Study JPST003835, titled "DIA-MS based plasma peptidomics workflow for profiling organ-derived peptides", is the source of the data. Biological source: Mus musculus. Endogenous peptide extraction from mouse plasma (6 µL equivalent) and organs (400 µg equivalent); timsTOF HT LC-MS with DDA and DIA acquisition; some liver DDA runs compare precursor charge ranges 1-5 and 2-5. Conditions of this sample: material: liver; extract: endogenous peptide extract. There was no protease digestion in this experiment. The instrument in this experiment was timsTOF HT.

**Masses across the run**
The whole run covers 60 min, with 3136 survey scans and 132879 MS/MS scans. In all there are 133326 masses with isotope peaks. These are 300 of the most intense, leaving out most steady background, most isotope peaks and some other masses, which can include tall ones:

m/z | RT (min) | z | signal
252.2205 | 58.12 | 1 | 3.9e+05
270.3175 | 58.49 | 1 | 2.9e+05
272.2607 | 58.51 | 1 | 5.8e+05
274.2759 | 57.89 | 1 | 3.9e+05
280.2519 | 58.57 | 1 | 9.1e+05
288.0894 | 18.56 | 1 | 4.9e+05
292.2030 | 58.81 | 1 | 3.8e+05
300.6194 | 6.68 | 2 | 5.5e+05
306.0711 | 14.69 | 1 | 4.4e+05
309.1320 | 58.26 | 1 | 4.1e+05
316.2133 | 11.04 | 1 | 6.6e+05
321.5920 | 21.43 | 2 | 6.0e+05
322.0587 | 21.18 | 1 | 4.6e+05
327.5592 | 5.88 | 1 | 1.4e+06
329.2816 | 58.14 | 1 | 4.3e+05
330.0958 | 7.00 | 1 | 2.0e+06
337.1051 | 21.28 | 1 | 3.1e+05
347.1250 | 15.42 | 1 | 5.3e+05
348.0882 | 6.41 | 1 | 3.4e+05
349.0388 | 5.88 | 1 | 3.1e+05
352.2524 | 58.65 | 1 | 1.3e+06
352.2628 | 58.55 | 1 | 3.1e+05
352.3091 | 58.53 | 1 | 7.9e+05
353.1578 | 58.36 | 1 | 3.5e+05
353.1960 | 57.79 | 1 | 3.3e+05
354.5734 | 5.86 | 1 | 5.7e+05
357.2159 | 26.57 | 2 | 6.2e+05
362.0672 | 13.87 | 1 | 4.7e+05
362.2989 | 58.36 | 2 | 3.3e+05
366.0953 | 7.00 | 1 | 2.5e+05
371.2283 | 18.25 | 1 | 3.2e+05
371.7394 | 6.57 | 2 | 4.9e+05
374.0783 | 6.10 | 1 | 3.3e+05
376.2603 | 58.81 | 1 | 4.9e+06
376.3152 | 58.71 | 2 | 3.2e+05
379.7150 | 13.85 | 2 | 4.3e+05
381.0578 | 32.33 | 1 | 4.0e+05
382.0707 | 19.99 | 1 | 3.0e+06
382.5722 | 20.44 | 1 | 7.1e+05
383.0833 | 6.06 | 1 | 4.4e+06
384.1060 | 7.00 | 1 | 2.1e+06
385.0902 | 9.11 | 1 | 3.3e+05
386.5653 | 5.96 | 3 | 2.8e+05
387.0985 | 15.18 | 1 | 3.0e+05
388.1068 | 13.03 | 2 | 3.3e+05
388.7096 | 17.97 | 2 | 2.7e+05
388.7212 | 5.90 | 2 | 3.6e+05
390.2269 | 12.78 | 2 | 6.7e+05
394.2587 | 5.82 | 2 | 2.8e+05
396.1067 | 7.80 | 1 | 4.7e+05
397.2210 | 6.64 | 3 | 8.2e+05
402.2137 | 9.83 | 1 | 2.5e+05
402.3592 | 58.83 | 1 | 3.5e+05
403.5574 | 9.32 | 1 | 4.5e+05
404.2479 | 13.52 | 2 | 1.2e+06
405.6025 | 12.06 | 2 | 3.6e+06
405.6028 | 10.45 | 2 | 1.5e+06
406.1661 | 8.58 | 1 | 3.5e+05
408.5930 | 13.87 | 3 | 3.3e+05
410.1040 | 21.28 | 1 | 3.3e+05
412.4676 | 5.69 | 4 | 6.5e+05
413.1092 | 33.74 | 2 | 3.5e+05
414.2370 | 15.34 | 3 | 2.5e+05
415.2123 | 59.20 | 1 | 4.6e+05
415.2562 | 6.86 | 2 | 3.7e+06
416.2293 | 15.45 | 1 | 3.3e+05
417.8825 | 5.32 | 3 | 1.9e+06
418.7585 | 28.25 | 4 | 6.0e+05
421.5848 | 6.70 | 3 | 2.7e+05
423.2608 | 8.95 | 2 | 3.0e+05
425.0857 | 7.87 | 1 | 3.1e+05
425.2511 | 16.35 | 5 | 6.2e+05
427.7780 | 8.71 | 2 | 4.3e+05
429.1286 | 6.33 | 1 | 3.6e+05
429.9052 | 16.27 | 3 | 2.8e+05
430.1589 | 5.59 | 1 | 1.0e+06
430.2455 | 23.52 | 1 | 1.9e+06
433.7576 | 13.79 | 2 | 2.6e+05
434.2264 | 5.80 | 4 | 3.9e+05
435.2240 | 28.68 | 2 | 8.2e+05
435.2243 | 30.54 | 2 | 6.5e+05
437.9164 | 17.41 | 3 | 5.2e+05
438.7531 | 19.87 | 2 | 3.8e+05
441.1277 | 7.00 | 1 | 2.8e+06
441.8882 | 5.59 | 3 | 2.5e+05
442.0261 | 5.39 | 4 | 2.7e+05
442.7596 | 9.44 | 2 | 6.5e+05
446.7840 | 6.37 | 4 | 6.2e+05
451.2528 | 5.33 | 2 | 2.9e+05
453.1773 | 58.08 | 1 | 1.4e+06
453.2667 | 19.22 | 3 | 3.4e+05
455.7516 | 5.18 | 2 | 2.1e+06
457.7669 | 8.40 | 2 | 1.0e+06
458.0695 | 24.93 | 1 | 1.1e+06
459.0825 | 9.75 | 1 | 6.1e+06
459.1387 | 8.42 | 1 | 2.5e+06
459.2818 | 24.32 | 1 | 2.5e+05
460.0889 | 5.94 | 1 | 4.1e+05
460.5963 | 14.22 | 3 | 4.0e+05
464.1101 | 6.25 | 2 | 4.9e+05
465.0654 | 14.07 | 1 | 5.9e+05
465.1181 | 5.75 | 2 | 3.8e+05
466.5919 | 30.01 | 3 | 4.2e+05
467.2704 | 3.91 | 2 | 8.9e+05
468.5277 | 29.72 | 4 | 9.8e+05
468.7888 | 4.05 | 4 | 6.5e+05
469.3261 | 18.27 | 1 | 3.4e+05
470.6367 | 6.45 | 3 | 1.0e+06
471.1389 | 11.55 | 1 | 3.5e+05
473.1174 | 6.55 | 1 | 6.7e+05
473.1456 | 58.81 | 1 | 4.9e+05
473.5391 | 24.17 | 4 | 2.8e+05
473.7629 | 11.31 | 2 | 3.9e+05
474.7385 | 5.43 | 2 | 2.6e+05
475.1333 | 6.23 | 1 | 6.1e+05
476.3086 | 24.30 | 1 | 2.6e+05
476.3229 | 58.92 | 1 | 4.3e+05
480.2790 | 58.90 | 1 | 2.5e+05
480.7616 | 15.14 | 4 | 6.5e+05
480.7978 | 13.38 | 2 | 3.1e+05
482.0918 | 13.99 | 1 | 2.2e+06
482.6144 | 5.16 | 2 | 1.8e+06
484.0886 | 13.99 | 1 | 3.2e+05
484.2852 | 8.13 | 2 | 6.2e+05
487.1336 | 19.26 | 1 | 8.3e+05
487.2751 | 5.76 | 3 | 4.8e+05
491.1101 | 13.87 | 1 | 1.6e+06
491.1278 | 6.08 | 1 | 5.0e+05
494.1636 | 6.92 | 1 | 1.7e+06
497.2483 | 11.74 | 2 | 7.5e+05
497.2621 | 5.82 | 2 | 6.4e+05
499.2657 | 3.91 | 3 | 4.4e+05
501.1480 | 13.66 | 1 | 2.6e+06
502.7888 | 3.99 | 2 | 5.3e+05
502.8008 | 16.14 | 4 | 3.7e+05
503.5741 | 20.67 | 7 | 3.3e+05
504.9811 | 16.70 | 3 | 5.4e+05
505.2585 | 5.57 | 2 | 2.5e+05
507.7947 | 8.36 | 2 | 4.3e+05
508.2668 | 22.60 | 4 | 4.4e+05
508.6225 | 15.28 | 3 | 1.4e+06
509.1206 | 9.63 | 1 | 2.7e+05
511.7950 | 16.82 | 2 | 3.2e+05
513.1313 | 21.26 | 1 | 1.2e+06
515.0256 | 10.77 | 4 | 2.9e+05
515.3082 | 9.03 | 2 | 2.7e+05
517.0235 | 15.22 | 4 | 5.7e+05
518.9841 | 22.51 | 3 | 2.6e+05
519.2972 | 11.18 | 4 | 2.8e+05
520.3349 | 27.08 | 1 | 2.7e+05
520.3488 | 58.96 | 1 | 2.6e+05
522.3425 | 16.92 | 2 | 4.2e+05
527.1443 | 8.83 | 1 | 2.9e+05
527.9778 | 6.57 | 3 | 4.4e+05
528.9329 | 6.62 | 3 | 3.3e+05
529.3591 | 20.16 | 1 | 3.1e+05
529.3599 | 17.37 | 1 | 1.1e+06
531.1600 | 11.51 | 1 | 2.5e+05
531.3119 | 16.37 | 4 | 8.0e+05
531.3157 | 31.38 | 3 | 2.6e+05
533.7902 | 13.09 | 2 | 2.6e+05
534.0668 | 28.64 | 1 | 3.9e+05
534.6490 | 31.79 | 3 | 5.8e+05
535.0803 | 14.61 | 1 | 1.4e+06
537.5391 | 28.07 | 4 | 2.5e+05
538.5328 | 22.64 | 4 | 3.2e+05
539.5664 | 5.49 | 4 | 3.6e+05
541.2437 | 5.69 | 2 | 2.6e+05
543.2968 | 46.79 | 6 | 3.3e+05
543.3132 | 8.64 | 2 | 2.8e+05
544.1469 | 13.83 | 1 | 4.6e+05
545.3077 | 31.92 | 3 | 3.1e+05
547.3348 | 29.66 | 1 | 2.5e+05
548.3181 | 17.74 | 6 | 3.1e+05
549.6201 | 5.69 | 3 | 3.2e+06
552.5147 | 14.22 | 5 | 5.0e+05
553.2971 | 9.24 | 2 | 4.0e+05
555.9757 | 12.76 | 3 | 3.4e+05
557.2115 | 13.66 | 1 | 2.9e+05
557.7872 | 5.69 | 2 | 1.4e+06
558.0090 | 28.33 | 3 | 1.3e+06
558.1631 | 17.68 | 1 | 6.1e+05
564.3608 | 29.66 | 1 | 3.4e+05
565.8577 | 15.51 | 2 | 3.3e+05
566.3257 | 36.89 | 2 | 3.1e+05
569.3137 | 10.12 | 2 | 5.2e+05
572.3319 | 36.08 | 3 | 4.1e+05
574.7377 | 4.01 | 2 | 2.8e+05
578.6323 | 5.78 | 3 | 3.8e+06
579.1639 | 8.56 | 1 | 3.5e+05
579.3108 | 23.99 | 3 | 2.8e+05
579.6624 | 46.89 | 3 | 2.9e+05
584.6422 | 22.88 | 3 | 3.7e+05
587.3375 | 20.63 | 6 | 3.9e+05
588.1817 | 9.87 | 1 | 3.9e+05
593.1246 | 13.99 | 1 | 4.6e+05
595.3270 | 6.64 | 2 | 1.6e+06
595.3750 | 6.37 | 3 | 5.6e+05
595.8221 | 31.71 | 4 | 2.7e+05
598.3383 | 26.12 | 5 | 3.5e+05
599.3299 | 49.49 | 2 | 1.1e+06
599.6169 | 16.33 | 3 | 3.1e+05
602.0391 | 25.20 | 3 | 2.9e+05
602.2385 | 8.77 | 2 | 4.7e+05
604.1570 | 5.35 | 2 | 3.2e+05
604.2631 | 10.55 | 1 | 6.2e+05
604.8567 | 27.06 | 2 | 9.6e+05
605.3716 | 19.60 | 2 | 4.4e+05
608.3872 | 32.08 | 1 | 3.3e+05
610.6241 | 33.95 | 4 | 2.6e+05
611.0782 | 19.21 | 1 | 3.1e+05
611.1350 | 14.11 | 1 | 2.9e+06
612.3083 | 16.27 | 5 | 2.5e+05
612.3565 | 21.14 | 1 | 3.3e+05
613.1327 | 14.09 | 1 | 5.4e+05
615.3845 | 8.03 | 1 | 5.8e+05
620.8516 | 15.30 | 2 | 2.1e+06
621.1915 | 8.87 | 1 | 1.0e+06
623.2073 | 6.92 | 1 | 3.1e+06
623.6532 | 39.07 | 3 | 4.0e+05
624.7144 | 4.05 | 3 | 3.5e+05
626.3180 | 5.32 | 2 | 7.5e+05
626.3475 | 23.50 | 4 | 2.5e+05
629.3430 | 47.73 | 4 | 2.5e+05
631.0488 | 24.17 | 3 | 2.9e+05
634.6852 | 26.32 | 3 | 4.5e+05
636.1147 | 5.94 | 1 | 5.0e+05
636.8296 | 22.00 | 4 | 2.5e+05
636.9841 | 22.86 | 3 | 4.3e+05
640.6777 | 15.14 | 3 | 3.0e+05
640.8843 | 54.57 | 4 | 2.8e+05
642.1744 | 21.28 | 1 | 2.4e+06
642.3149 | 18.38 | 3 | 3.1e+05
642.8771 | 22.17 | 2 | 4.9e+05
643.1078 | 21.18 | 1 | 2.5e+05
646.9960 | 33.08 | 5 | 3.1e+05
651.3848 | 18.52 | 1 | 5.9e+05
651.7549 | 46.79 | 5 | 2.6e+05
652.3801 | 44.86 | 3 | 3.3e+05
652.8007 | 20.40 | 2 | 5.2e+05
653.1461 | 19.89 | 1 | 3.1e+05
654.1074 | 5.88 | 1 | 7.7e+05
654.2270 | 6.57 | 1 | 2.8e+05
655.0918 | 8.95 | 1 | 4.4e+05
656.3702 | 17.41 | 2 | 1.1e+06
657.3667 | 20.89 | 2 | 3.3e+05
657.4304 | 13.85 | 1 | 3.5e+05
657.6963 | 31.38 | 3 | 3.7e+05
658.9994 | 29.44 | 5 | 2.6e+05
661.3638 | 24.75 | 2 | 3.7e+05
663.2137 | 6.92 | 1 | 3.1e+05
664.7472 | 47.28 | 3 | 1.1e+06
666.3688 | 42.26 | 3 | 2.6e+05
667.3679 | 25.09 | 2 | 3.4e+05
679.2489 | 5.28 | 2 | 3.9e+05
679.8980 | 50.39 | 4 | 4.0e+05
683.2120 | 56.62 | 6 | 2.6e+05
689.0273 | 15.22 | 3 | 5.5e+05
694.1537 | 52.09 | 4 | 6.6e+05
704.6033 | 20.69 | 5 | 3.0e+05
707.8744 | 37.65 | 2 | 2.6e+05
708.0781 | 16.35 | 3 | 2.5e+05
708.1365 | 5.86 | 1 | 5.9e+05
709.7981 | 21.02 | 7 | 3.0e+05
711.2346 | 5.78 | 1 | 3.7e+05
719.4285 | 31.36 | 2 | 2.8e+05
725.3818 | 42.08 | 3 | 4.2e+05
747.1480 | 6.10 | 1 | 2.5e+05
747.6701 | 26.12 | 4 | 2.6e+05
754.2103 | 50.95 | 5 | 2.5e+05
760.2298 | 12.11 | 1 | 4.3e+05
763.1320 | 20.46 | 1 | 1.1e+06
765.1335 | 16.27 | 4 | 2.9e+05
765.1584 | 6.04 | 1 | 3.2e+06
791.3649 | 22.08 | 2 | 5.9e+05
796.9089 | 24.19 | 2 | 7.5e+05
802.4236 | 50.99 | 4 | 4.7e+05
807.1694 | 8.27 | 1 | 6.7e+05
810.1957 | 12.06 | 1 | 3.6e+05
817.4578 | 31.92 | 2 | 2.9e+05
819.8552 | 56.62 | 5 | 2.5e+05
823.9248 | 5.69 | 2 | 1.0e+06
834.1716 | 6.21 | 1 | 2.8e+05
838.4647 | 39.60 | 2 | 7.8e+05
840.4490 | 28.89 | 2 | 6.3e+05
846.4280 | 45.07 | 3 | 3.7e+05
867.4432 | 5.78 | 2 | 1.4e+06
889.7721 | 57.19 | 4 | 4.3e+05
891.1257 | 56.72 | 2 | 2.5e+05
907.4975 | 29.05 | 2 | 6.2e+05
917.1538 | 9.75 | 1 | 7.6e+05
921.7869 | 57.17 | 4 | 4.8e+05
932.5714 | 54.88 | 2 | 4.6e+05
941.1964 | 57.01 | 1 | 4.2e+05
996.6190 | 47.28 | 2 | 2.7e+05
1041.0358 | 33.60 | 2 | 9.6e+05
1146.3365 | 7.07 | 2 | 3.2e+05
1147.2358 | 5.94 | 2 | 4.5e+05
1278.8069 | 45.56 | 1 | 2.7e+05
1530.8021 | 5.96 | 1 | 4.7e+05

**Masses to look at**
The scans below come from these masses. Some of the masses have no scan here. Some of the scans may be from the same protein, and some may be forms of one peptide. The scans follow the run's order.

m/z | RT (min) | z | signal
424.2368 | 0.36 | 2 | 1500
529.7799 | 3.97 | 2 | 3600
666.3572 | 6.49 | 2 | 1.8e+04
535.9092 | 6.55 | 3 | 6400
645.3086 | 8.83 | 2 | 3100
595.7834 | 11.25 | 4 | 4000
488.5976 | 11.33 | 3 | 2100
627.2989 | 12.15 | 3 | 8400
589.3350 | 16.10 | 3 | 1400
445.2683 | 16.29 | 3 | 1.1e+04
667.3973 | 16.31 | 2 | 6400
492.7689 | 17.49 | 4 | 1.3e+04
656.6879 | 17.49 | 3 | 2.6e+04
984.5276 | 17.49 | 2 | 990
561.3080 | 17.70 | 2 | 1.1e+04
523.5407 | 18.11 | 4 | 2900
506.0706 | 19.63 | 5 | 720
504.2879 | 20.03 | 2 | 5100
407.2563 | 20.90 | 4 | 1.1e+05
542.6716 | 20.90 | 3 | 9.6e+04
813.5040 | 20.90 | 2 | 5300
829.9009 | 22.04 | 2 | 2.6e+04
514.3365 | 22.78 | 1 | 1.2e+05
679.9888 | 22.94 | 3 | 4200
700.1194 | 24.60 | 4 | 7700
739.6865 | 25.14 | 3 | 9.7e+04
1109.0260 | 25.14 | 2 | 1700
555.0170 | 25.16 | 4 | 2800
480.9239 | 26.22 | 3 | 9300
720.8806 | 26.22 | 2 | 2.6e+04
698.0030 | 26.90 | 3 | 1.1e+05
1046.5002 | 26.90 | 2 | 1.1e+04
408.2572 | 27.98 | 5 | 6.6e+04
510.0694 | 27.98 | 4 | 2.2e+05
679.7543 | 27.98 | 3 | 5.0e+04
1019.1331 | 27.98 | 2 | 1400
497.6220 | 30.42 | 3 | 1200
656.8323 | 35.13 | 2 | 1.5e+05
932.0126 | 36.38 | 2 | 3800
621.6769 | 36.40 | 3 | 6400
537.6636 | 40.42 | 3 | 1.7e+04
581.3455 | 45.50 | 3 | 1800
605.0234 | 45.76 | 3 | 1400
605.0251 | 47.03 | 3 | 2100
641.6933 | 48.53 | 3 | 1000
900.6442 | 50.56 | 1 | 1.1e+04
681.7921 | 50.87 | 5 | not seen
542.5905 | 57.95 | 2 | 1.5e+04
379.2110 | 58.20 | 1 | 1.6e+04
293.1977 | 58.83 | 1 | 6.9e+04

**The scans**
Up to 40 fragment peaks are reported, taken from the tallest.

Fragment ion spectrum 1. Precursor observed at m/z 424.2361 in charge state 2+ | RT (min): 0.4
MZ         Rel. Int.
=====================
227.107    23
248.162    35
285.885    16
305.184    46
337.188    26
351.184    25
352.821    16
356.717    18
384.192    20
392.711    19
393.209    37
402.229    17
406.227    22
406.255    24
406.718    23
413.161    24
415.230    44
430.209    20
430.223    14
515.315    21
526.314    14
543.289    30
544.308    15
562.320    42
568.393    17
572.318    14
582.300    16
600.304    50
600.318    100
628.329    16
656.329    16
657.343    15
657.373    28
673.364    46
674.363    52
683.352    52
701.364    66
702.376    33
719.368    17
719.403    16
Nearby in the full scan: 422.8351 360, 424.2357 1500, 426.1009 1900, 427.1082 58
Suggested sequence: ERGSIGTK (fairly confident)
Ions assigned: 248.162 y(2), 305.184 y(3), 351.184 b(7)++, 415.230 prec-H2O++, 430.209 b(4), 543.289 b(5), 544.308 y(6)-H2O, 562.320 y(6), 572.318 a(6), 582.300 b(6)-H2O, 600.304 b(6), 673.364 a(7), 683.352 b(7)-H2O, 701.364 b(7)

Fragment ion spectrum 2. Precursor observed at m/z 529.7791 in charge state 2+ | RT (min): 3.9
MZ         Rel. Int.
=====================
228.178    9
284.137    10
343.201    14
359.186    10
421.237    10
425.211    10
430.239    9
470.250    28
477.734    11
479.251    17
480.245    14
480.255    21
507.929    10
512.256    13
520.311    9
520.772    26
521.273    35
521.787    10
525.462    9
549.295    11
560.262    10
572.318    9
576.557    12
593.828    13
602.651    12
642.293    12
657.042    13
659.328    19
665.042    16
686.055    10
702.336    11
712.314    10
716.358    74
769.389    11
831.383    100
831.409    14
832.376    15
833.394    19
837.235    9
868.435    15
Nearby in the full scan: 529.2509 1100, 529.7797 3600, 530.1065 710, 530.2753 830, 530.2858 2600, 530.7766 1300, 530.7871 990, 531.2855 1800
Suggested sequence: VKDGPGGKEAT (confident)
Ions assigned: 343.201 b(3), 470.250 b(10)++, 480.245 y(10)++, 520.772 prec-H2O++, 521.273 prec-NH3++, 659.328 y(7), 716.358 y(8), 831.383 y(9)

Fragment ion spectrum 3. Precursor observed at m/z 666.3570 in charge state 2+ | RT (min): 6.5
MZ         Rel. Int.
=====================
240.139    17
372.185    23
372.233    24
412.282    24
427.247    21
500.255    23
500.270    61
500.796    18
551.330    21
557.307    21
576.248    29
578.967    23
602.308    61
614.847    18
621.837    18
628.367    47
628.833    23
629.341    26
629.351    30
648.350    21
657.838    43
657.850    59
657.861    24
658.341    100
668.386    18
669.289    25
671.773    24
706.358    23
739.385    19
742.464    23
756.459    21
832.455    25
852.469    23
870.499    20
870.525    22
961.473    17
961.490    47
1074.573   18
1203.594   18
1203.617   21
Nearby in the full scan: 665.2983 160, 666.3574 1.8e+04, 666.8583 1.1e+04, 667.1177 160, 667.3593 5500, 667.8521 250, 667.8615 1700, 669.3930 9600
Suggested sequence: KEIEKKLEEEG (confident)
Ions assigned: 240.139 b(2)-H2O, 500.270 b(4), 576.248 y(5), 602.308 y(10)++, 628.367 b(5), 628.833 b(10)++, 629.341 b(10)++ isotope, 657.838 prec-NH3++, 756.459 b(6), 832.455 y(7), 961.490 y(8), 1074.573 y(9), 1203.617 y(10)

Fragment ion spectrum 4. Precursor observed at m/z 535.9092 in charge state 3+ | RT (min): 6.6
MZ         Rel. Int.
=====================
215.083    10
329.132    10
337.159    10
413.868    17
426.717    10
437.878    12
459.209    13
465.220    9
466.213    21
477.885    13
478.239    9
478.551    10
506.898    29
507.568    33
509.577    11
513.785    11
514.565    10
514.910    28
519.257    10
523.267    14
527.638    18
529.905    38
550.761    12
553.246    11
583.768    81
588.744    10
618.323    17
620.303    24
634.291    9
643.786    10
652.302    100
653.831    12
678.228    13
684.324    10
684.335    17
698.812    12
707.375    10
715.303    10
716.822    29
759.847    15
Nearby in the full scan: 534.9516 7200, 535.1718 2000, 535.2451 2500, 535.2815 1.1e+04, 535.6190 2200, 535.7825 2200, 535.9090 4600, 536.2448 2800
Suggested sequence: SSGAHGEEGSARM[+15.9949]WK (fairly confident)
Ions assigned: 477.885 y(13)+++, 506.898 y(14)+++, 529.905 prec-H2O+++, 583.768 y(10)++, 618.323 y(4)-H2O, 643.786 y(11)-NH3++, 652.302 y(11)++, 707.375 y(5), 759.847 y(14)++

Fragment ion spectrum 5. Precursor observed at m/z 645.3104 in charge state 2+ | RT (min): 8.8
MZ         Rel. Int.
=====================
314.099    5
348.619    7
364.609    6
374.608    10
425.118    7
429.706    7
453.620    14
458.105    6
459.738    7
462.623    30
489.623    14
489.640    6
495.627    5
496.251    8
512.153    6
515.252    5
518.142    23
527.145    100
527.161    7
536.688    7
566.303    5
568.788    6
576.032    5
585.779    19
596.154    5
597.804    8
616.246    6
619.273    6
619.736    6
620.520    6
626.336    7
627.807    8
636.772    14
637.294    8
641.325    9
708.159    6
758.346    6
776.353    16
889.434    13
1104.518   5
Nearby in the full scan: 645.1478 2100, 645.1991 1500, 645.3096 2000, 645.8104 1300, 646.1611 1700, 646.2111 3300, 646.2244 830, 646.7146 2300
Suggested sequence: GQGGTLVDRGDNT (fairly confident)
Ions assigned: 496.251 b(6)-H2O, 515.252 y(10)-H2O++, 585.779 b(12)++, 758.346 y(7)-H2O, 776.353 y(7), 889.434 y(8), 1104.518 y(11)

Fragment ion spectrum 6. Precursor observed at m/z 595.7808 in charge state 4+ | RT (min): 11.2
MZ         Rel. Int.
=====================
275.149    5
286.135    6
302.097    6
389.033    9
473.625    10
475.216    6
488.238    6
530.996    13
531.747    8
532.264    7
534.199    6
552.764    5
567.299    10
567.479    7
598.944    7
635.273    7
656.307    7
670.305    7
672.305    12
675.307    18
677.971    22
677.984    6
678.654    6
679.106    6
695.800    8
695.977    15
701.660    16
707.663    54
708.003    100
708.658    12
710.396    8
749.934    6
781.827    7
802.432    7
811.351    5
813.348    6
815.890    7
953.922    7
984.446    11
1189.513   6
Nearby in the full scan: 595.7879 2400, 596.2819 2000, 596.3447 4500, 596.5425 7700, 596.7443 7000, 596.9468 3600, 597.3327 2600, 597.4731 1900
Suggested sequence: MKPGGENSRDYPDMAKEAGQKA (fairly confident)
Ions assigned: 475.216 y(13)+++, 530.996 y(20)++++, 656.307 y(18)+++, 675.307 y(19)+++, 707.663 y(20)+++, 708.003 y(20)+++ isotope, 802.432 y(8), 953.922 b(17)++

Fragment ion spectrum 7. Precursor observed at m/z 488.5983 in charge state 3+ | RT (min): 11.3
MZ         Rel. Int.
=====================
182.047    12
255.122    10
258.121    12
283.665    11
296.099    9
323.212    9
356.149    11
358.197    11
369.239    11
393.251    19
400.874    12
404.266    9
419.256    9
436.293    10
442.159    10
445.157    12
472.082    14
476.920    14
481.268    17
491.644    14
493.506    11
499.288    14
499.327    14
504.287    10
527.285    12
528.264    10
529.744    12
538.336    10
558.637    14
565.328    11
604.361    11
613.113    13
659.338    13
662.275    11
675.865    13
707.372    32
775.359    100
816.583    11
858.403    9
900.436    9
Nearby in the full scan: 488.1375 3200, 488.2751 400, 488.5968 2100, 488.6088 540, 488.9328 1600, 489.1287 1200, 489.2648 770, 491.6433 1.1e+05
Suggested sequence: KKLEEEGEQFVK (fairly confident)
Ions assigned: 393.251 y(3), 499.327 b(4), 504.287 y(4)-NH3, 659.338 b(11)++, 707.372 y(6)

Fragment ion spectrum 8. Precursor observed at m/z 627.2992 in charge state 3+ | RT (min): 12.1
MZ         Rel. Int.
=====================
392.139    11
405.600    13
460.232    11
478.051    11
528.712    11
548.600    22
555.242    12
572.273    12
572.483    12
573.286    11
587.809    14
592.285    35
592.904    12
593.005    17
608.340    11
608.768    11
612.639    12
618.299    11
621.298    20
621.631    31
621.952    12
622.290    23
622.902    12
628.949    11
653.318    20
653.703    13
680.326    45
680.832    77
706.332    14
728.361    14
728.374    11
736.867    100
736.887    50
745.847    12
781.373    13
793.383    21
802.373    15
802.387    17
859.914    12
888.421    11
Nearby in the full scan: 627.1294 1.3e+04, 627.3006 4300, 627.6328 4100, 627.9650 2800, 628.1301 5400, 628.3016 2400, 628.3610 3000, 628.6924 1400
Suggested sequence: RMVEHQKEYSAIMNGS (fairly confident)
Ions assigned: 621.298 prec-H2O+++, 621.631 prec-H2O+++ isotope, 653.318 b(5), 680.326 b(11)++, 728.361 b(12)-NH3++, 736.867 b(12)++, 781.373 b(6), 793.383 b(13)-H2O++, 802.387 b(13)++

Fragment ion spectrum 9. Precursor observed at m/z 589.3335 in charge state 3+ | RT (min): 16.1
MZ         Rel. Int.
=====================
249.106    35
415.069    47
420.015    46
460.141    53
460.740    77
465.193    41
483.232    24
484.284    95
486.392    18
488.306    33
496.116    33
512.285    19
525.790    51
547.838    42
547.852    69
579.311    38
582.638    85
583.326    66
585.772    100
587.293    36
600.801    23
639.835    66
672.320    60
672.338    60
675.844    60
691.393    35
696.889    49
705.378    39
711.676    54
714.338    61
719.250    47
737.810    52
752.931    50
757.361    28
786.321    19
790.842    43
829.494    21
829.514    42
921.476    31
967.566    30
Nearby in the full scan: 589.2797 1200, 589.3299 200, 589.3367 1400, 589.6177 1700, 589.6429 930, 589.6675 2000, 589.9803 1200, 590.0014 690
Suggested sequence: RTTPTDKHIEVLIDK (fairly confident)
Ions assigned: 460.740 b(8)-NH3++, 488.306 y(4), 525.790 b(9)++, 547.838 y(9)++, 583.326 prec-H2O+++, 639.835 b(11)++, 672.338 b(6), 752.931 b(13)++, 829.494 y(7)

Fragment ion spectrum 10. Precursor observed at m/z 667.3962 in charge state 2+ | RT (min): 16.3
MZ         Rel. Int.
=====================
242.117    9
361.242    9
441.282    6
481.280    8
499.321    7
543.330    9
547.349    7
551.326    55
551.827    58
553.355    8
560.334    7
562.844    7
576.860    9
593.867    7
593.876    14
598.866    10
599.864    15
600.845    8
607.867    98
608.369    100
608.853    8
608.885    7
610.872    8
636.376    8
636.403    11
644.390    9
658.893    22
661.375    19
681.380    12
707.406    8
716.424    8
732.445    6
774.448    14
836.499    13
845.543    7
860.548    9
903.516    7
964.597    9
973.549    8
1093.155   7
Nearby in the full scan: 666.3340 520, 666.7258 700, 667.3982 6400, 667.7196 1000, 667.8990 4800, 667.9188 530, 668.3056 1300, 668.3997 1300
Suggested sequence: [+42.0106]-AQKKYLQAKLT (confident)
Ions assigned: 242.117 b(2), 361.242 y(3), 441.282 int. LQAK, 481.280 b(4)-NH3, 551.326 b(9)++, 551.827 b(9)++ isotope, 560.334 y(5), 598.866 b(10)-H2O++, 607.867 b(10)++, 608.369 b(10)++ isotope, 610.872 y(10)++, 658.893 prec-NH3++, 661.375 b(5), 774.448 b(6), 836.499 y(7), 964.597 y(8), 973.549 b(8)

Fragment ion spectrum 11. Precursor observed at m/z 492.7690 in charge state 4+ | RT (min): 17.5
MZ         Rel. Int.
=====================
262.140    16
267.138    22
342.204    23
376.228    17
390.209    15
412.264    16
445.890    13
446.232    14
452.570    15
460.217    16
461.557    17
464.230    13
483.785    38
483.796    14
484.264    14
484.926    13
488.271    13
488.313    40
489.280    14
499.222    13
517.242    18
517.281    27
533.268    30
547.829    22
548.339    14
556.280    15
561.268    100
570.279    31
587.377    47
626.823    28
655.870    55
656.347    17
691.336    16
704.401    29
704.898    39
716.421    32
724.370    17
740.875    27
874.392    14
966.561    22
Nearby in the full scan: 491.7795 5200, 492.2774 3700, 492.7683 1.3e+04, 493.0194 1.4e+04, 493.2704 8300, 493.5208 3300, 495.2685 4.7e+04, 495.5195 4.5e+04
Compared with scan 9, the neutral mass is about 202.07 Da heavier. Recurring here: that scan's y(4) and y(9)++. Moved by the same mass, divided by the ion's charge: that scan's b(6) to 874.392 (b(8) here), b(9)++ to 626.823 (b(11)++ here), b(11)++ to 740.875 (b(13)++ here).
Suggested sequence: SDRTTPTDKHIEVLIDK (confident)
Ions assigned: 262.140 y(2), 342.204 int. IEV, 460.217 b(4), 483.785 y(8)++, 488.271 prec-H2O++++, 488.313 y(4), 533.268 a(5), 547.829 y(9)++, 561.268 b(5), 570.279 b(10)++, 587.377 y(5), 626.823 b(11)++, 655.870 y(11)++, 691.336 b(12)++, 704.401 y(12)++, 704.898 y(12)++ isotope, 716.421 y(6), 740.875 b(13)++, 874.392 b(8), 966.561 y(8)

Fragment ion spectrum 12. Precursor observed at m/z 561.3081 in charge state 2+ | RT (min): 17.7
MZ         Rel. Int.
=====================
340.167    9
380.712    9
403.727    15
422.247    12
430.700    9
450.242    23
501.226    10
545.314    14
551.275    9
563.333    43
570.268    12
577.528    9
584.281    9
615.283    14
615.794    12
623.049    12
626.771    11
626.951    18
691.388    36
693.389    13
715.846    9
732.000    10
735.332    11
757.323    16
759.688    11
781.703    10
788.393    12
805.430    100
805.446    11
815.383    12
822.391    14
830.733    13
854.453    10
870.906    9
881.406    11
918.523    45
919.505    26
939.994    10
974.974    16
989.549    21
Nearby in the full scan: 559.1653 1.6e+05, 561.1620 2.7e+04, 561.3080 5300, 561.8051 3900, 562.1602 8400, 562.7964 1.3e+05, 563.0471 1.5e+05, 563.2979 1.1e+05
Suggested sequence: AHQLIQGGLAN (confident)
Ions assigned: 422.247 a(4), 450.242 b(4), 545.314 b(5)-H2O, 563.333 b(5), 691.388 b(6), 788.393 b(8)-NH3, 805.430 b(8), 918.523 b(9), 989.549 b(10)

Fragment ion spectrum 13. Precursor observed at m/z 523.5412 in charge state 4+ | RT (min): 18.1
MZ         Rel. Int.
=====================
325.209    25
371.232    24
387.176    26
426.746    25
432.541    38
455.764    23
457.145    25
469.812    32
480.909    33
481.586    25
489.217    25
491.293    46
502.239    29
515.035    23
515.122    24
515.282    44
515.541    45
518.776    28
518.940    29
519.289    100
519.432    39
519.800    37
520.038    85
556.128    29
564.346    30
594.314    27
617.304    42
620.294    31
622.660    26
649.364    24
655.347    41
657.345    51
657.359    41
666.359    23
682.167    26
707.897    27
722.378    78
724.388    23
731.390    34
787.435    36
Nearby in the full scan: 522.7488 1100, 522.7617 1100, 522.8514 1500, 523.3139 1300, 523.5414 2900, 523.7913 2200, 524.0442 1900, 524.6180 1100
Suggested sequence: KEIEKKLEEEGEQFVKK (tentative)
Ions assigned: 325.209 y(5)++, 371.232 b(3), 481.586 b(12)+++, 491.293 b(8)-NH3++, 519.289 prec-NH3++++, 657.345 b(11)++, 787.435 y(13)-H2O++

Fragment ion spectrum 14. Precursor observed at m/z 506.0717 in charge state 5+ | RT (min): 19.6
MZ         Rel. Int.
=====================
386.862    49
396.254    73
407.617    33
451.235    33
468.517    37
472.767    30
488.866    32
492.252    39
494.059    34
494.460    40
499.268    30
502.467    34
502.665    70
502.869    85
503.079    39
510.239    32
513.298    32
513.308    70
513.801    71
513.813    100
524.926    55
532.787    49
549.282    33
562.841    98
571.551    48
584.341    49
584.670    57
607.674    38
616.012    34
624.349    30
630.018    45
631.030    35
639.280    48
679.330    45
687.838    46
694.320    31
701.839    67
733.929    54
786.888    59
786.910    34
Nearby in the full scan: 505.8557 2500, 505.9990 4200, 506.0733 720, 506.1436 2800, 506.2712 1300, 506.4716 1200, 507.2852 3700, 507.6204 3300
Suggested sequence: SRHEEHERPPFVAYPHLRIR (fairly confident)
Ions assigned: 396.254 y(6)++, 502.467 prec-H2O^5, 502.665 prec-NH3^5, 502.869 prec-NH3^5 isotope, 510.239 b(4), 513.308 y(8)++, 524.926 b(13)+++, 562.841 y(9)++, 584.341 y(14)+++, 584.670 y(14)+++ isotope, 630.018 y(15)+++, 639.280 b(5), 701.839 b(11)++, 786.888 b(13)++

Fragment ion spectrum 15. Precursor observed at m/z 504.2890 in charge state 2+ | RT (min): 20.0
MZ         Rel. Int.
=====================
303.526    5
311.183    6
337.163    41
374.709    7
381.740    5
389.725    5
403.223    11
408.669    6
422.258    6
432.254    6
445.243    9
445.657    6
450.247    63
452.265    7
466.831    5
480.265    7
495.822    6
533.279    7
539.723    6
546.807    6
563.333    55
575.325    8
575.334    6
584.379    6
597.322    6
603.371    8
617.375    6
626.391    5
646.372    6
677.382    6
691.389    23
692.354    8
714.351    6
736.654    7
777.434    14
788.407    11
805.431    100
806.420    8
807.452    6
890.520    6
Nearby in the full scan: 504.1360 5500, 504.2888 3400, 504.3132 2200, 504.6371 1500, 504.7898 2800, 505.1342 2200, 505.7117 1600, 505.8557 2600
Relative to scan 12, the neutral mass is about 114.04 Da lighter. Shared peaks include that scan's b(4), b(5), b(6) and b(8).
Suggested sequence: AHQLIQGGLA (confident)
Ions assigned: 337.163 b(3), 374.709 b(7)++, 403.223 b(8)++, 445.243 y(5), 450.247 b(4), 563.333 b(5), 691.389 b(6), 777.434 a(8), 788.407 b(8)-NH3, 805.431 b(8)

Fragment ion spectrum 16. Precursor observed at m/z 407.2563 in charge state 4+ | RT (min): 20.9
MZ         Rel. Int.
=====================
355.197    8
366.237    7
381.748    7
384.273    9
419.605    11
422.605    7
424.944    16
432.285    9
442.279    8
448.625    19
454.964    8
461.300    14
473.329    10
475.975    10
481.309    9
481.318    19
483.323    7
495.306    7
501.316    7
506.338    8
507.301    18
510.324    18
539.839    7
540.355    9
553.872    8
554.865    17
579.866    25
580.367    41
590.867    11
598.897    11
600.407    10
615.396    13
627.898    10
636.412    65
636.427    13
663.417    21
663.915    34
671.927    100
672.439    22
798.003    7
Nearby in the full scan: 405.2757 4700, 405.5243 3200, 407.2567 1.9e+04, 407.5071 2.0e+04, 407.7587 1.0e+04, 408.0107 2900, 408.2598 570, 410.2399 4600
Suggested sequence: PSVALKSPRLRRVF (fairly confident)
Ions assigned: 355.197 b(4), 481.309 y(12)+++, 507.301 y(8)-NH3++, 510.324 y(13)+++, 579.866 y(9)++, 627.898 y(10)-NH3++, 636.412 y(10)++, 663.417 y(11)-NH3++, 663.915 y(11)-NH3++ isotope, 671.927 y(11)++

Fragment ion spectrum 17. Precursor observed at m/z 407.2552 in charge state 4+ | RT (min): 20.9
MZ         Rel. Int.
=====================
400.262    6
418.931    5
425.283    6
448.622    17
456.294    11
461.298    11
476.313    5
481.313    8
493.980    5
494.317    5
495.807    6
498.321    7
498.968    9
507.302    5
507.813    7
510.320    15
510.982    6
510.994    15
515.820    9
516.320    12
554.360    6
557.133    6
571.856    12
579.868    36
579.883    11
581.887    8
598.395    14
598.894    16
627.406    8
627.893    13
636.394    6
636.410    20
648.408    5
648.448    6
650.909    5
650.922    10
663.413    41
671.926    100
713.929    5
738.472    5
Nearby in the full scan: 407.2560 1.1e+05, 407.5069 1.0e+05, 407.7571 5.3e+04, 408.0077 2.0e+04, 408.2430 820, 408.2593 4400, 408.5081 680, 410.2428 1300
The same precursor as scan 16 and at about the same time. Shared peaks include scan 16's y(9)++, y(10)++, y(11)++, y(12)+++ and y(13)+++.
Suggested sequence: PSVALKSPRLRRVF (fairly confident)
Ions assigned: 481.313 y(12)+++, 507.302 y(8)-NH3++, 510.320 y(13)+++, 515.820 y(8)++, 516.320 b(10)-H2O++, 579.868 y(9)++, 627.406 y(10)-H2O++, 627.893 y(10)-NH3++, 636.410 y(10)++, 663.413 y(11)-NH3++, 671.926 y(11)++

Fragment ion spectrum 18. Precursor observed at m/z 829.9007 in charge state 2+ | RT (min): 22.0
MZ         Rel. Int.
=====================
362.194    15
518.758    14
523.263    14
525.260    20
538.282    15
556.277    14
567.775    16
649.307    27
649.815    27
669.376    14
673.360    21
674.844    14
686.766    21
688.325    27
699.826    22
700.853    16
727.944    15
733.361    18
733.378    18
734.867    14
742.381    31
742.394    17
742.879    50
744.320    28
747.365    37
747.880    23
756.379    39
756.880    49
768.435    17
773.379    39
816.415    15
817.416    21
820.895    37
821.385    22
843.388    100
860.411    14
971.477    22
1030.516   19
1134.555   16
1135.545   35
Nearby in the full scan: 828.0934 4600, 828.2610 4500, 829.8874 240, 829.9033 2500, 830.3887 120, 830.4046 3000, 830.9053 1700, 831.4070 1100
Suggested sequence: [+42.0106]-AGQSDKDVKYYTLE (confident)
Ions assigned: 362.194 y(3), 525.260 y(4), 556.277 int. KYYT, 567.775 b(10)++, 649.307 b(11)++, 649.815 b(11)++ isotope, 688.325 y(5), 699.826 b(12)++, 744.320 b(7), 747.365 b(13)-H2O++, 756.379 b(13)++, 756.880 b(13)++ isotope, 773.379 y(13)++, 816.415 y(6), 820.895 prec-H2O++, 821.385 prec-NH3++, 843.388 b(8), 971.477 b(9), 1030.516 y(8), 1134.555 b(10)

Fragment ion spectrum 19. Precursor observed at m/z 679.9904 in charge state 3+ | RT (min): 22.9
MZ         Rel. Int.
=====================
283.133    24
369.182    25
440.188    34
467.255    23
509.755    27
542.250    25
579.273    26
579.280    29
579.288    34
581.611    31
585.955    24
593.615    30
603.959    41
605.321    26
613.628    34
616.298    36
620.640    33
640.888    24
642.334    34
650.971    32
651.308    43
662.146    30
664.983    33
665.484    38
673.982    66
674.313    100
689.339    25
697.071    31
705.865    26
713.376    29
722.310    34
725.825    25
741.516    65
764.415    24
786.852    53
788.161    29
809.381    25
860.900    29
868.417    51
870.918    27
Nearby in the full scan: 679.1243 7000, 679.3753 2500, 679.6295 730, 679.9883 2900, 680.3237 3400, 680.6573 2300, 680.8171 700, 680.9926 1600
Suggested sequence: SSGAHGEEGSARMWKALTY (fairly confident)
Ions assigned: 283.133 y(2), 440.188 b(5), 467.255 y(4), 642.334 y(11)++, 673.982 prec-H2O+++, 674.313 prec-NH3+++, 722.310 b(14)++, 868.417 y(15)++

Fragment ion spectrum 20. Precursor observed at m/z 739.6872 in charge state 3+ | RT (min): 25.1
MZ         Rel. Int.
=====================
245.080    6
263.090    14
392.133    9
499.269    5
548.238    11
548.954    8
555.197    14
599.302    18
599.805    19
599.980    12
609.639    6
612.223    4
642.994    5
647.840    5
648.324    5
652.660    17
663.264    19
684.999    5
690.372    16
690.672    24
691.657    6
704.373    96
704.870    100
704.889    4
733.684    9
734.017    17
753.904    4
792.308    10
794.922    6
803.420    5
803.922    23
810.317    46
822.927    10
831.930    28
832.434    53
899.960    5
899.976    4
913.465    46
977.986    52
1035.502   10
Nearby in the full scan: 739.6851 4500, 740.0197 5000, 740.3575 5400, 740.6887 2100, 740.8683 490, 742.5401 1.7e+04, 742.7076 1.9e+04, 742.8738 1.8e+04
Suggested sequence: HTLFHNPHVNPLPTGYEDE (fairly confident)
Ions assigned: 245.080 y(2)-H2O, 263.090 y(2), 392.133 y(3), 499.269 b(4), 548.238 int. PTGYE, 555.197 y(4), 599.302 b(10)++, 599.805 b(10)++ isotope, 612.223 y(5), 663.264 int. PTGYED, 704.373 b(12)++, 704.870 b(12)++ isotope, 733.684 prec-H2O+++, 734.017 prec-NH3+++, 792.308 y(7)-H2O, 803.420 b(14)++, 810.317 y(7), 822.927 b(15)-H2O++, 831.930 b(15)++, 832.434 b(15)++ isotope, 913.465 b(16)++, 977.986 b(17)++, 1035.502 b(18)++

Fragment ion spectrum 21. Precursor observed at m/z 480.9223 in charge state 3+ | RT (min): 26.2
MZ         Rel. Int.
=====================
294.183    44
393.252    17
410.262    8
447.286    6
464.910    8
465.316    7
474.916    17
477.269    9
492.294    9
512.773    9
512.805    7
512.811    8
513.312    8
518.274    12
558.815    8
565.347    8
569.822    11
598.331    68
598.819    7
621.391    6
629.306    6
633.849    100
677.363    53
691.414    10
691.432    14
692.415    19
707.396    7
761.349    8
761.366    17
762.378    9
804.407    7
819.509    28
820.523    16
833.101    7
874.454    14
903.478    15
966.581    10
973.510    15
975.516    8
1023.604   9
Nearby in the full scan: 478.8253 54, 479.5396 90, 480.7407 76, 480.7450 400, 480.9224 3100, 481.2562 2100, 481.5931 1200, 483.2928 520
Suggested sequence: SSAGDGFKANLVFK (confident)
Ions assigned: 294.183 y(2), 393.252 y(3), 410.262 y(7)++, 474.916 prec-H2O+++, 569.822 y(10)++, 598.331 y(11)++, 633.849 y(12)++, 677.363 y(13)++, 691.414 y(6), 819.509 y(7), 966.581 y(8), 1023.604 y(9)

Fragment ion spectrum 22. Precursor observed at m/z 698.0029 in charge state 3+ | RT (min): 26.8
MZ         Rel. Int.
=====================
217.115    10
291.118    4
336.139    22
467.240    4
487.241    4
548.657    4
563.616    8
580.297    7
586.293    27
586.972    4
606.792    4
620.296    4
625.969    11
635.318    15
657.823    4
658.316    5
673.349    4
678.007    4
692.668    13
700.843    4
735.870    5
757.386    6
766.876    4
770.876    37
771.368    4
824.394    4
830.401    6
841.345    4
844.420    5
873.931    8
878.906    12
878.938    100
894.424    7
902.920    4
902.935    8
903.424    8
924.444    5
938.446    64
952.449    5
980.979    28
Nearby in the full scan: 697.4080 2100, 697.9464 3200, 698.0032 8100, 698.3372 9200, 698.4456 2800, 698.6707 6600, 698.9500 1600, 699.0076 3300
Suggested sequence: MGFPEAASSFRTHQVSAAPT (fairly confident)
Ions assigned: 217.115 y(2), 336.139 b(3), 586.293 y(17)+++, 635.318 y(18)+++, 673.349 y(7), 757.386 y(15)-NH3++, 830.401 y(16)++, 878.938 y(17)++, 894.424 y(9)-NH3, 902.920 b(17)++, 903.424 b(17)++ isotope, 938.446 b(18)++, 980.979 y(19)++

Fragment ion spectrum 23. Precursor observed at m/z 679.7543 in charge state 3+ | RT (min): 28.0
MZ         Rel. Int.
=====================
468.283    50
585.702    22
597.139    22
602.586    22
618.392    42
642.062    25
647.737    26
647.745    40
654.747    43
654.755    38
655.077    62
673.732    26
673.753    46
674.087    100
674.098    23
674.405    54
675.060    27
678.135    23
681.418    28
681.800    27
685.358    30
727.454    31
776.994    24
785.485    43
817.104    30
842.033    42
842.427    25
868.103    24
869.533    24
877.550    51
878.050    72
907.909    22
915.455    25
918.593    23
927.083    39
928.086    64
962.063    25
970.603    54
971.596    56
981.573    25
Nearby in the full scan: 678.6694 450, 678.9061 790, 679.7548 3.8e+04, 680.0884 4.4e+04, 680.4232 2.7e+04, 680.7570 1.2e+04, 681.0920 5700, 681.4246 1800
Relative to scan 16, this peptide measures about 411.24 Da heavier. Shifted by that mass, divided by the ion's charge: scan 16's y(9)++ to 785.485 (y(14)++ here), y(10)++ to 842.033 (y(15)++ here), y(11)++ to 877.550 (y(16)++ here), y(12)+++ to 618.392 (y(17)+++ here).
Suggested sequence: PSVALKSPRLRRVFVVGVG (fairly confident)
Ions assigned: 468.283 b(5), 618.392 y(17)+++, 673.753 prec-H2O+++, 674.087 prec-H2O+++ isotope, 785.485 y(14)++, 842.033 y(15)++, 877.550 y(16)++, 878.050 y(16)++ isotope, 927.083 y(17)++, 970.603 y(18)++

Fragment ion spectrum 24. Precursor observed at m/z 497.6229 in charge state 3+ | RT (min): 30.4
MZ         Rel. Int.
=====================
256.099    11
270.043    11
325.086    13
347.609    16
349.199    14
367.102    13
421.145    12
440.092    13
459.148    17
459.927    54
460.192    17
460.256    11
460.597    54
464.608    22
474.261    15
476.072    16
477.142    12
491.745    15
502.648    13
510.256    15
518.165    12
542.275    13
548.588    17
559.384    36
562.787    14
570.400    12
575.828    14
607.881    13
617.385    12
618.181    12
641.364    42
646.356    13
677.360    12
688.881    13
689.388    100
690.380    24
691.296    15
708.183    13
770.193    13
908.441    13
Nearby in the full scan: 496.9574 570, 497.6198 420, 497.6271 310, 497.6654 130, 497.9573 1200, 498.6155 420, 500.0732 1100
Suggested sequence: LPSTFEEKSIIKV (fairly confident)
Ions assigned: 459.927 y(12)+++, 510.256 b(9)++, 559.384 y(5), 689.388 y(12)++

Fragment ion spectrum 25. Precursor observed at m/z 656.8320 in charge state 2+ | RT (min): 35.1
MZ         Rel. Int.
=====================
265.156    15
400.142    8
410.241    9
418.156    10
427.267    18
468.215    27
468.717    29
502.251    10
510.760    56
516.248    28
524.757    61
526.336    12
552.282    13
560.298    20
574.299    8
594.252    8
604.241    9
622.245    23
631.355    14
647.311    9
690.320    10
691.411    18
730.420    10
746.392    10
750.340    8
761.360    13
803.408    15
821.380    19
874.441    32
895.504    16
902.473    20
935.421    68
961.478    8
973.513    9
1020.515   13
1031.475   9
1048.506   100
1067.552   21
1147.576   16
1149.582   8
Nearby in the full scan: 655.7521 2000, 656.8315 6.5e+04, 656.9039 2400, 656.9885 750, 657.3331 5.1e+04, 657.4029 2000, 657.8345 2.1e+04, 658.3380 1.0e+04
Against scan 21, this peptide measures about 128.10 Da lighter. Shifted by that mass: scan 21's y(3) to 265.156 (y(2) here), y(7) to 691.411 (y(6) here), y(9) to 895.504 (y(8) here).
Suggested sequence: SSAGDGFKANLVF (confident)
Ions assigned: 265.156 y(2), 400.142 b(5)-H2O, 418.156 b(5), 427.267 int. KANL, 468.215 b(10)++, 468.717 b(10)++ isotope, 516.248 b(11)-NH3++, 524.757 b(11)++, 594.252 a(7), 604.241 b(7)-H2O, 622.245 b(7), 691.411 y(6), 750.340 b(8), 821.380 b(9), 895.504 y(8), 935.421 b(10), 1020.515 a(11), 1031.475 b(11)-NH3, 1048.506 b(11), 1067.552 y(10), 1147.576 b(12)

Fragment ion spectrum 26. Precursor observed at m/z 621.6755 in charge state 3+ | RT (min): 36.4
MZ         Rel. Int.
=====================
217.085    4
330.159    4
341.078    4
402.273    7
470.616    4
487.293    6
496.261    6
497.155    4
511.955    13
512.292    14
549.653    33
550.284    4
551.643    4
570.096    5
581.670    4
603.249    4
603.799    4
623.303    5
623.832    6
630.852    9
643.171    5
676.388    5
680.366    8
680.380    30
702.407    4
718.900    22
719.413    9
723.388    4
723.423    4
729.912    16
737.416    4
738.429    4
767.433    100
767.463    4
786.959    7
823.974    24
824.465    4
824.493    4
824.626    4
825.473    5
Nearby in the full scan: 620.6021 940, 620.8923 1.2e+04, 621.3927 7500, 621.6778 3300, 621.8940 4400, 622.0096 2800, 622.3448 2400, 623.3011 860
Suggested sequence: TDLPSTFEEKSIIKVVG (fairly confident)
Ions assigned: 217.085 b(2), 402.273 y(4), 511.955 y(14)+++, 512.292 y(14)+++ isotope, 549.653 y(15)+++, 718.900 y(13)++, 767.433 y(14)++, 823.974 y(15)++

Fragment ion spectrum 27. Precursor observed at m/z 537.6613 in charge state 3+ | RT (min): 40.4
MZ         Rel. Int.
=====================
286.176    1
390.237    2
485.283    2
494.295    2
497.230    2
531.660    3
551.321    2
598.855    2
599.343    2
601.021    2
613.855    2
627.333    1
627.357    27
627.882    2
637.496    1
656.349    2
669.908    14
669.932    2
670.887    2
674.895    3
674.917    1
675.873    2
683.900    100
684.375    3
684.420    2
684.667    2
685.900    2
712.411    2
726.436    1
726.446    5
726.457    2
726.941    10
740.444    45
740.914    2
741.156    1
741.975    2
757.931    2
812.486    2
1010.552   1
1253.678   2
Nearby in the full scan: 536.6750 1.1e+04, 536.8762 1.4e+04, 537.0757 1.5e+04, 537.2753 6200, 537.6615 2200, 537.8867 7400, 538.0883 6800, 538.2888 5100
Suggested sequence: SRLGALGGSRAGLGLLL (confident)
Ions assigned: 485.283 b(5), 531.660 prec-H2O+++, 627.357 b(14)++, 627.882 y(14)++, 674.895 b(15)-H2O++, 683.900 b(15)++, 684.420 y(15)++, 712.411 b(8), 740.444 b(16)++

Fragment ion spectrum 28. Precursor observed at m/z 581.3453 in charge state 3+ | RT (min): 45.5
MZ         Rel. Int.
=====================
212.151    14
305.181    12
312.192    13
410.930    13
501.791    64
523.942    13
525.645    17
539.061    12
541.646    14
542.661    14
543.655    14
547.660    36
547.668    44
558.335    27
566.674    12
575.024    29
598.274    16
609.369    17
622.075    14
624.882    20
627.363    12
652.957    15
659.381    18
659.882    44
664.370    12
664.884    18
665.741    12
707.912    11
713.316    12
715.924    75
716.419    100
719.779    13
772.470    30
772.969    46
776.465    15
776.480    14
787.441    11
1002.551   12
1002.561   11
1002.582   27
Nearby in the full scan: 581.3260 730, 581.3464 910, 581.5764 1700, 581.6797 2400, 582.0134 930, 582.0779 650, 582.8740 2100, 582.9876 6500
Suggested sequence: TPLLTTLPEKVRNFL (fairly confident)
Ions assigned: 312.192 b(3), 501.791 y(8)++, 547.668 y(14)+++, 558.335 y(9)++, 609.369 b(6)-H2O, 627.363 b(6), 659.381 y(11)++, 715.924 y(12)++, 772.470 y(13)++, 772.969 y(13)++ isotope, 776.480 y(6), 1002.582 y(8)

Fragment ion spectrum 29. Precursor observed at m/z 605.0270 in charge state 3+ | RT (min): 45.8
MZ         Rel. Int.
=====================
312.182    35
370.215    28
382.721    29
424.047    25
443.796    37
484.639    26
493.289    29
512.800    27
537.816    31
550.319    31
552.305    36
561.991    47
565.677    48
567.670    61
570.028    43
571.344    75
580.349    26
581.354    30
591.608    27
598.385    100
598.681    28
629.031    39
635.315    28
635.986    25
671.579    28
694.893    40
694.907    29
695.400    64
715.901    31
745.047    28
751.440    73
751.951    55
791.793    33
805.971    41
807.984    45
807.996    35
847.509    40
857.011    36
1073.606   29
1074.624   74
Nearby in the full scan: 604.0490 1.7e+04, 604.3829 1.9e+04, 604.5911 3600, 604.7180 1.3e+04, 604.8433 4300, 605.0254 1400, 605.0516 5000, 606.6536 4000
Compared with scan 28, the neutral mass is about 71.05 Da heavier. Shifted by that mass, divided by the ion's charge: scan 28's y(6) to 847.509 (y(7) here), y(8) to 1073.606 (y(9) here), y(11)++ to 694.893 (y(12)++ here), y(12)++ to 751.440 (y(13)++ here), y(13)++ to 807.984 (y(14)++ here).
Suggested sequence: TPLLTTLPEKVRNFLA (fairly confident)
Ions assigned: 571.344 y(15)+++, 694.893 y(12)++, 695.400 y(12)++ isotope, 751.440 y(13)++, 805.971 b(14)++, 807.984 y(14)++, 847.509 y(7), 1073.606 y(9)

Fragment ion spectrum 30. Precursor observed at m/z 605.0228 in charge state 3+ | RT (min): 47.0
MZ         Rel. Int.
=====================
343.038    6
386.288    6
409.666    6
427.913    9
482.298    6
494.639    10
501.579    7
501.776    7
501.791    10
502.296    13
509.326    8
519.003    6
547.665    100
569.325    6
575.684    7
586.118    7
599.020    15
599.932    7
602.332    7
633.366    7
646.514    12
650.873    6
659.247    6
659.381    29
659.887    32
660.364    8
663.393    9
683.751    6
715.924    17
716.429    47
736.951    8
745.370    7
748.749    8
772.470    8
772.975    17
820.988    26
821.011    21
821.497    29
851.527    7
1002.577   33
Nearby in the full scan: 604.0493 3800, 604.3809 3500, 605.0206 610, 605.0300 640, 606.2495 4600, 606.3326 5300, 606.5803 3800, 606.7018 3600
Relative to scan 28, the neutral mass is about 71.03 Da heavier. Recurring here: that scan's y(8), y(8)++, y(11)++, y(12)++, y(13)++ and y(14)+++.
Suggested sequence: ATPLLTTLPEKVRNFL (fairly confident)
Ions assigned: 501.791 y(8)++, 547.665 y(14)+++, 599.020 prec-H2O+++, 650.873 y(11)-NH3++, 659.381 y(11)++, 659.887 y(11)++ isotope, 715.924 y(12)++, 772.470 y(13)++, 820.988 y(14)++, 821.497 y(14)++ isotope, 1002.577 y(8)

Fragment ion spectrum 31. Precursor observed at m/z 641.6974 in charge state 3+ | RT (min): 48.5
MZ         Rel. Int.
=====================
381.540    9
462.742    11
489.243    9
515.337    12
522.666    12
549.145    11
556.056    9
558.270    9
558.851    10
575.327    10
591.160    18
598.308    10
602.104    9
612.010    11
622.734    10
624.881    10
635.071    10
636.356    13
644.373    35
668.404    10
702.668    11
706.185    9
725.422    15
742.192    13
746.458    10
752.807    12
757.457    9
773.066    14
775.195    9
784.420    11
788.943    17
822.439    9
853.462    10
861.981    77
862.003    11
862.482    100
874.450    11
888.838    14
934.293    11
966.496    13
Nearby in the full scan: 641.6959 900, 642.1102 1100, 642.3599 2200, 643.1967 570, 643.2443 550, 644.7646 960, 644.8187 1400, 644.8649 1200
Suggested sequence: TVFQNSVYKVLEVLRQ (fairly confident)
Ions assigned: 489.243 int. VFQN, 515.337 y(4), 644.373 y(5), 757.457 y(6), 853.462 y(14)-NH3++, 861.981 y(14)++, 862.482 y(14)++ isotope

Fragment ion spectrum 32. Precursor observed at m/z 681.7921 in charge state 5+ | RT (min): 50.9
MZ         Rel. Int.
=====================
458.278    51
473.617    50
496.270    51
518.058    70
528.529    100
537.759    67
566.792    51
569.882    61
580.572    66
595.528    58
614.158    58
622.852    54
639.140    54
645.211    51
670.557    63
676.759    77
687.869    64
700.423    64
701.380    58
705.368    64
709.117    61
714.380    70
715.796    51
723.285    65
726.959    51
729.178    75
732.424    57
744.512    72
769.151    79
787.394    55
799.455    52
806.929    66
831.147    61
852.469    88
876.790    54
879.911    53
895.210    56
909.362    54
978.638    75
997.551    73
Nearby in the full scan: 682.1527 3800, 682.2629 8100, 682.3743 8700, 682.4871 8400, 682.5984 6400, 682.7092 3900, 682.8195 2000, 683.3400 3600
Suggested sequence: no reliable match

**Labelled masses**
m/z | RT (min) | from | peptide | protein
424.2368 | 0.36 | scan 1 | ERGSIGTK | Scp2
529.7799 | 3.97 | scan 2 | VKDGPGGKEAT | Scp2
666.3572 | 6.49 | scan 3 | KEIEKKLEEEG | Scp2
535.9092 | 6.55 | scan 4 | SSGAHGEEGSARM[+15.9949]WK | Cox6a1
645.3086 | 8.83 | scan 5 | GQGGTLVDRGDNT | Scp2
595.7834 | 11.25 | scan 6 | MKPGGENSRDYPDMAKEAGQKA | Scp2
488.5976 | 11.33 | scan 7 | KKLEEEGEQFVK | Scp2
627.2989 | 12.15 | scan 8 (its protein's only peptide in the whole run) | RMVEHQKEYSAIMNGS | Fggy (rests on one peptide)
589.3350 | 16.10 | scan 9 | RTTPTDKHIEVLIDK | Scp2
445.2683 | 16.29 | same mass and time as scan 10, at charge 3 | [+42.0106]-AQKKYLQAKLT | Nub1
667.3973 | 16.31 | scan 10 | [+42.0106]-AQKKYLQAKLT | Nub1
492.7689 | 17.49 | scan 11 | SDRTTPTDKHIEVLIDK | Scp2
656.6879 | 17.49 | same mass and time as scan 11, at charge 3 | SDRTTPTDKHIEVLIDK | Scp2
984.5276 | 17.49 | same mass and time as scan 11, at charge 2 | SDRTTPTDKHIEVLIDK | Scp2
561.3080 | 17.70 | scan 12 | AHQLIQGGLAN | Scp2
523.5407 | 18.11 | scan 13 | KEIEKKLEEEGEQFVKK (uncertain) | Scp2, if the peptide is right
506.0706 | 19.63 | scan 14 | SRHEEHERPPFVAYPHLRIR | Cox6a1
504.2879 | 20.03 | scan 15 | AHQLIQGGLA | Scp2
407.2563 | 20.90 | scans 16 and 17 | PSVALKSPRLRRVF | Scp2
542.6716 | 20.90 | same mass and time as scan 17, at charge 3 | PSVALKSPRLRRVF | Scp2
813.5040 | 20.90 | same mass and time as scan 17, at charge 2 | PSVALKSPRLRRVF | Scp2
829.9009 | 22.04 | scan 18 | [+42.0106]-AGQSDKDVKYYTLE | Cyb5a
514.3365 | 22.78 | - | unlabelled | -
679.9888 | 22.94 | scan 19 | SSGAHGEEGSARMWKALTY | Cox6a1
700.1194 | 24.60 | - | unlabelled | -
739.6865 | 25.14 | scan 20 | HTLFHNPHVNPLPTGYEDE | Cox6a1
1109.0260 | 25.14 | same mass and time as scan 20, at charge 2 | HTLFHNPHVNPLPTGYEDE | Cox6a1
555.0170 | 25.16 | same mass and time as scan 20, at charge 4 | HTLFHNPHVNPLPTGYEDE | Cox6a1
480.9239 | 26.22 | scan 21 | SSAGDGFKANLVFK | Scp2
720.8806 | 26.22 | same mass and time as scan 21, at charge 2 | SSAGDGFKANLVFK | Scp2
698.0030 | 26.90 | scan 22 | MGFPEAASSFRTHQVSAAPT | Scp2
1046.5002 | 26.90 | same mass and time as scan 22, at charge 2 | MGFPEAASSFRTHQVSAAPT | Scp2
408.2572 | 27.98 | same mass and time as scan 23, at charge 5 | PSVALKSPRLRRVFVVGVG | Scp2
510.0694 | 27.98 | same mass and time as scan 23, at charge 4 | PSVALKSPRLRRVFVVGVG | Scp2
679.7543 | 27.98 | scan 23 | PSVALKSPRLRRVFVVGVG | Scp2
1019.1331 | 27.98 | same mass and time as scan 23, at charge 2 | PSVALKSPRLRRVFVVGVG | Scp2
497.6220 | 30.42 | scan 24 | LPSTFEEKSIIKV | Scp2
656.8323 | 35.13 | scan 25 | SSAGDGFKANLVF | Scp2
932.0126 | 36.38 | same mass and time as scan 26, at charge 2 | TDLPSTFEEKSIIKVVG | Scp2
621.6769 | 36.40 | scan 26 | TDLPSTFEEKSIIKVVG | Scp2
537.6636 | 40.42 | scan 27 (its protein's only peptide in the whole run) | SRLGALGGSRAGLGLLL | Rmdn3 (rests on one peptide)
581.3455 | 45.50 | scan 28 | TPLLTTLPEKVRNFL | Hsd17b10
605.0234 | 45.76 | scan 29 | TPLLTTLPEKVRNFLA | Hsd17b10
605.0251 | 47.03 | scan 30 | ATPLLTTLPEKVRNFL | Hsd17b10
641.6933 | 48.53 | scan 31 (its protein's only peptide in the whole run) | TVFQNSVYKVLEVLRQ | Dpy19l1 (rests on one peptide)
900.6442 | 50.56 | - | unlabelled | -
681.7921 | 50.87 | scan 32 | unlabelled | -
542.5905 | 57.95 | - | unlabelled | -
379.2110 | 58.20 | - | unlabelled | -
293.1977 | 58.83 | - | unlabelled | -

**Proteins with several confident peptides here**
- Scans 1, 2, 3, 5, 6, 7, 9, 11, 12, 15, 16, 17, 21, 22, 23, 24, 25 and 26: 17 peptides of Sterol carrier protein 2 (Scp2, P32020). These scans cover residues 2-20, 25-46, 104-114, 125-132, 134-150, 261-277, 325-337, 405-453 and 463-473 of its 547 residues. Scan 13 may belong here too.
- Scans 4, 14, 19 and 20: 4 peptides of Cytochrome c oxidase subunit 6A1, mitochondrial (Cox6a1, P43024). These scans cover residues 27-45, 63-82 and 93-111 of its 111 residues.
- Scans 28, 29 and 30: 3 peptides of 3-hydroxyacyl-CoA dehydrogenase type-2 (Hsd17b10, O08756). These scans cover residues 202-218 of its 261 residues.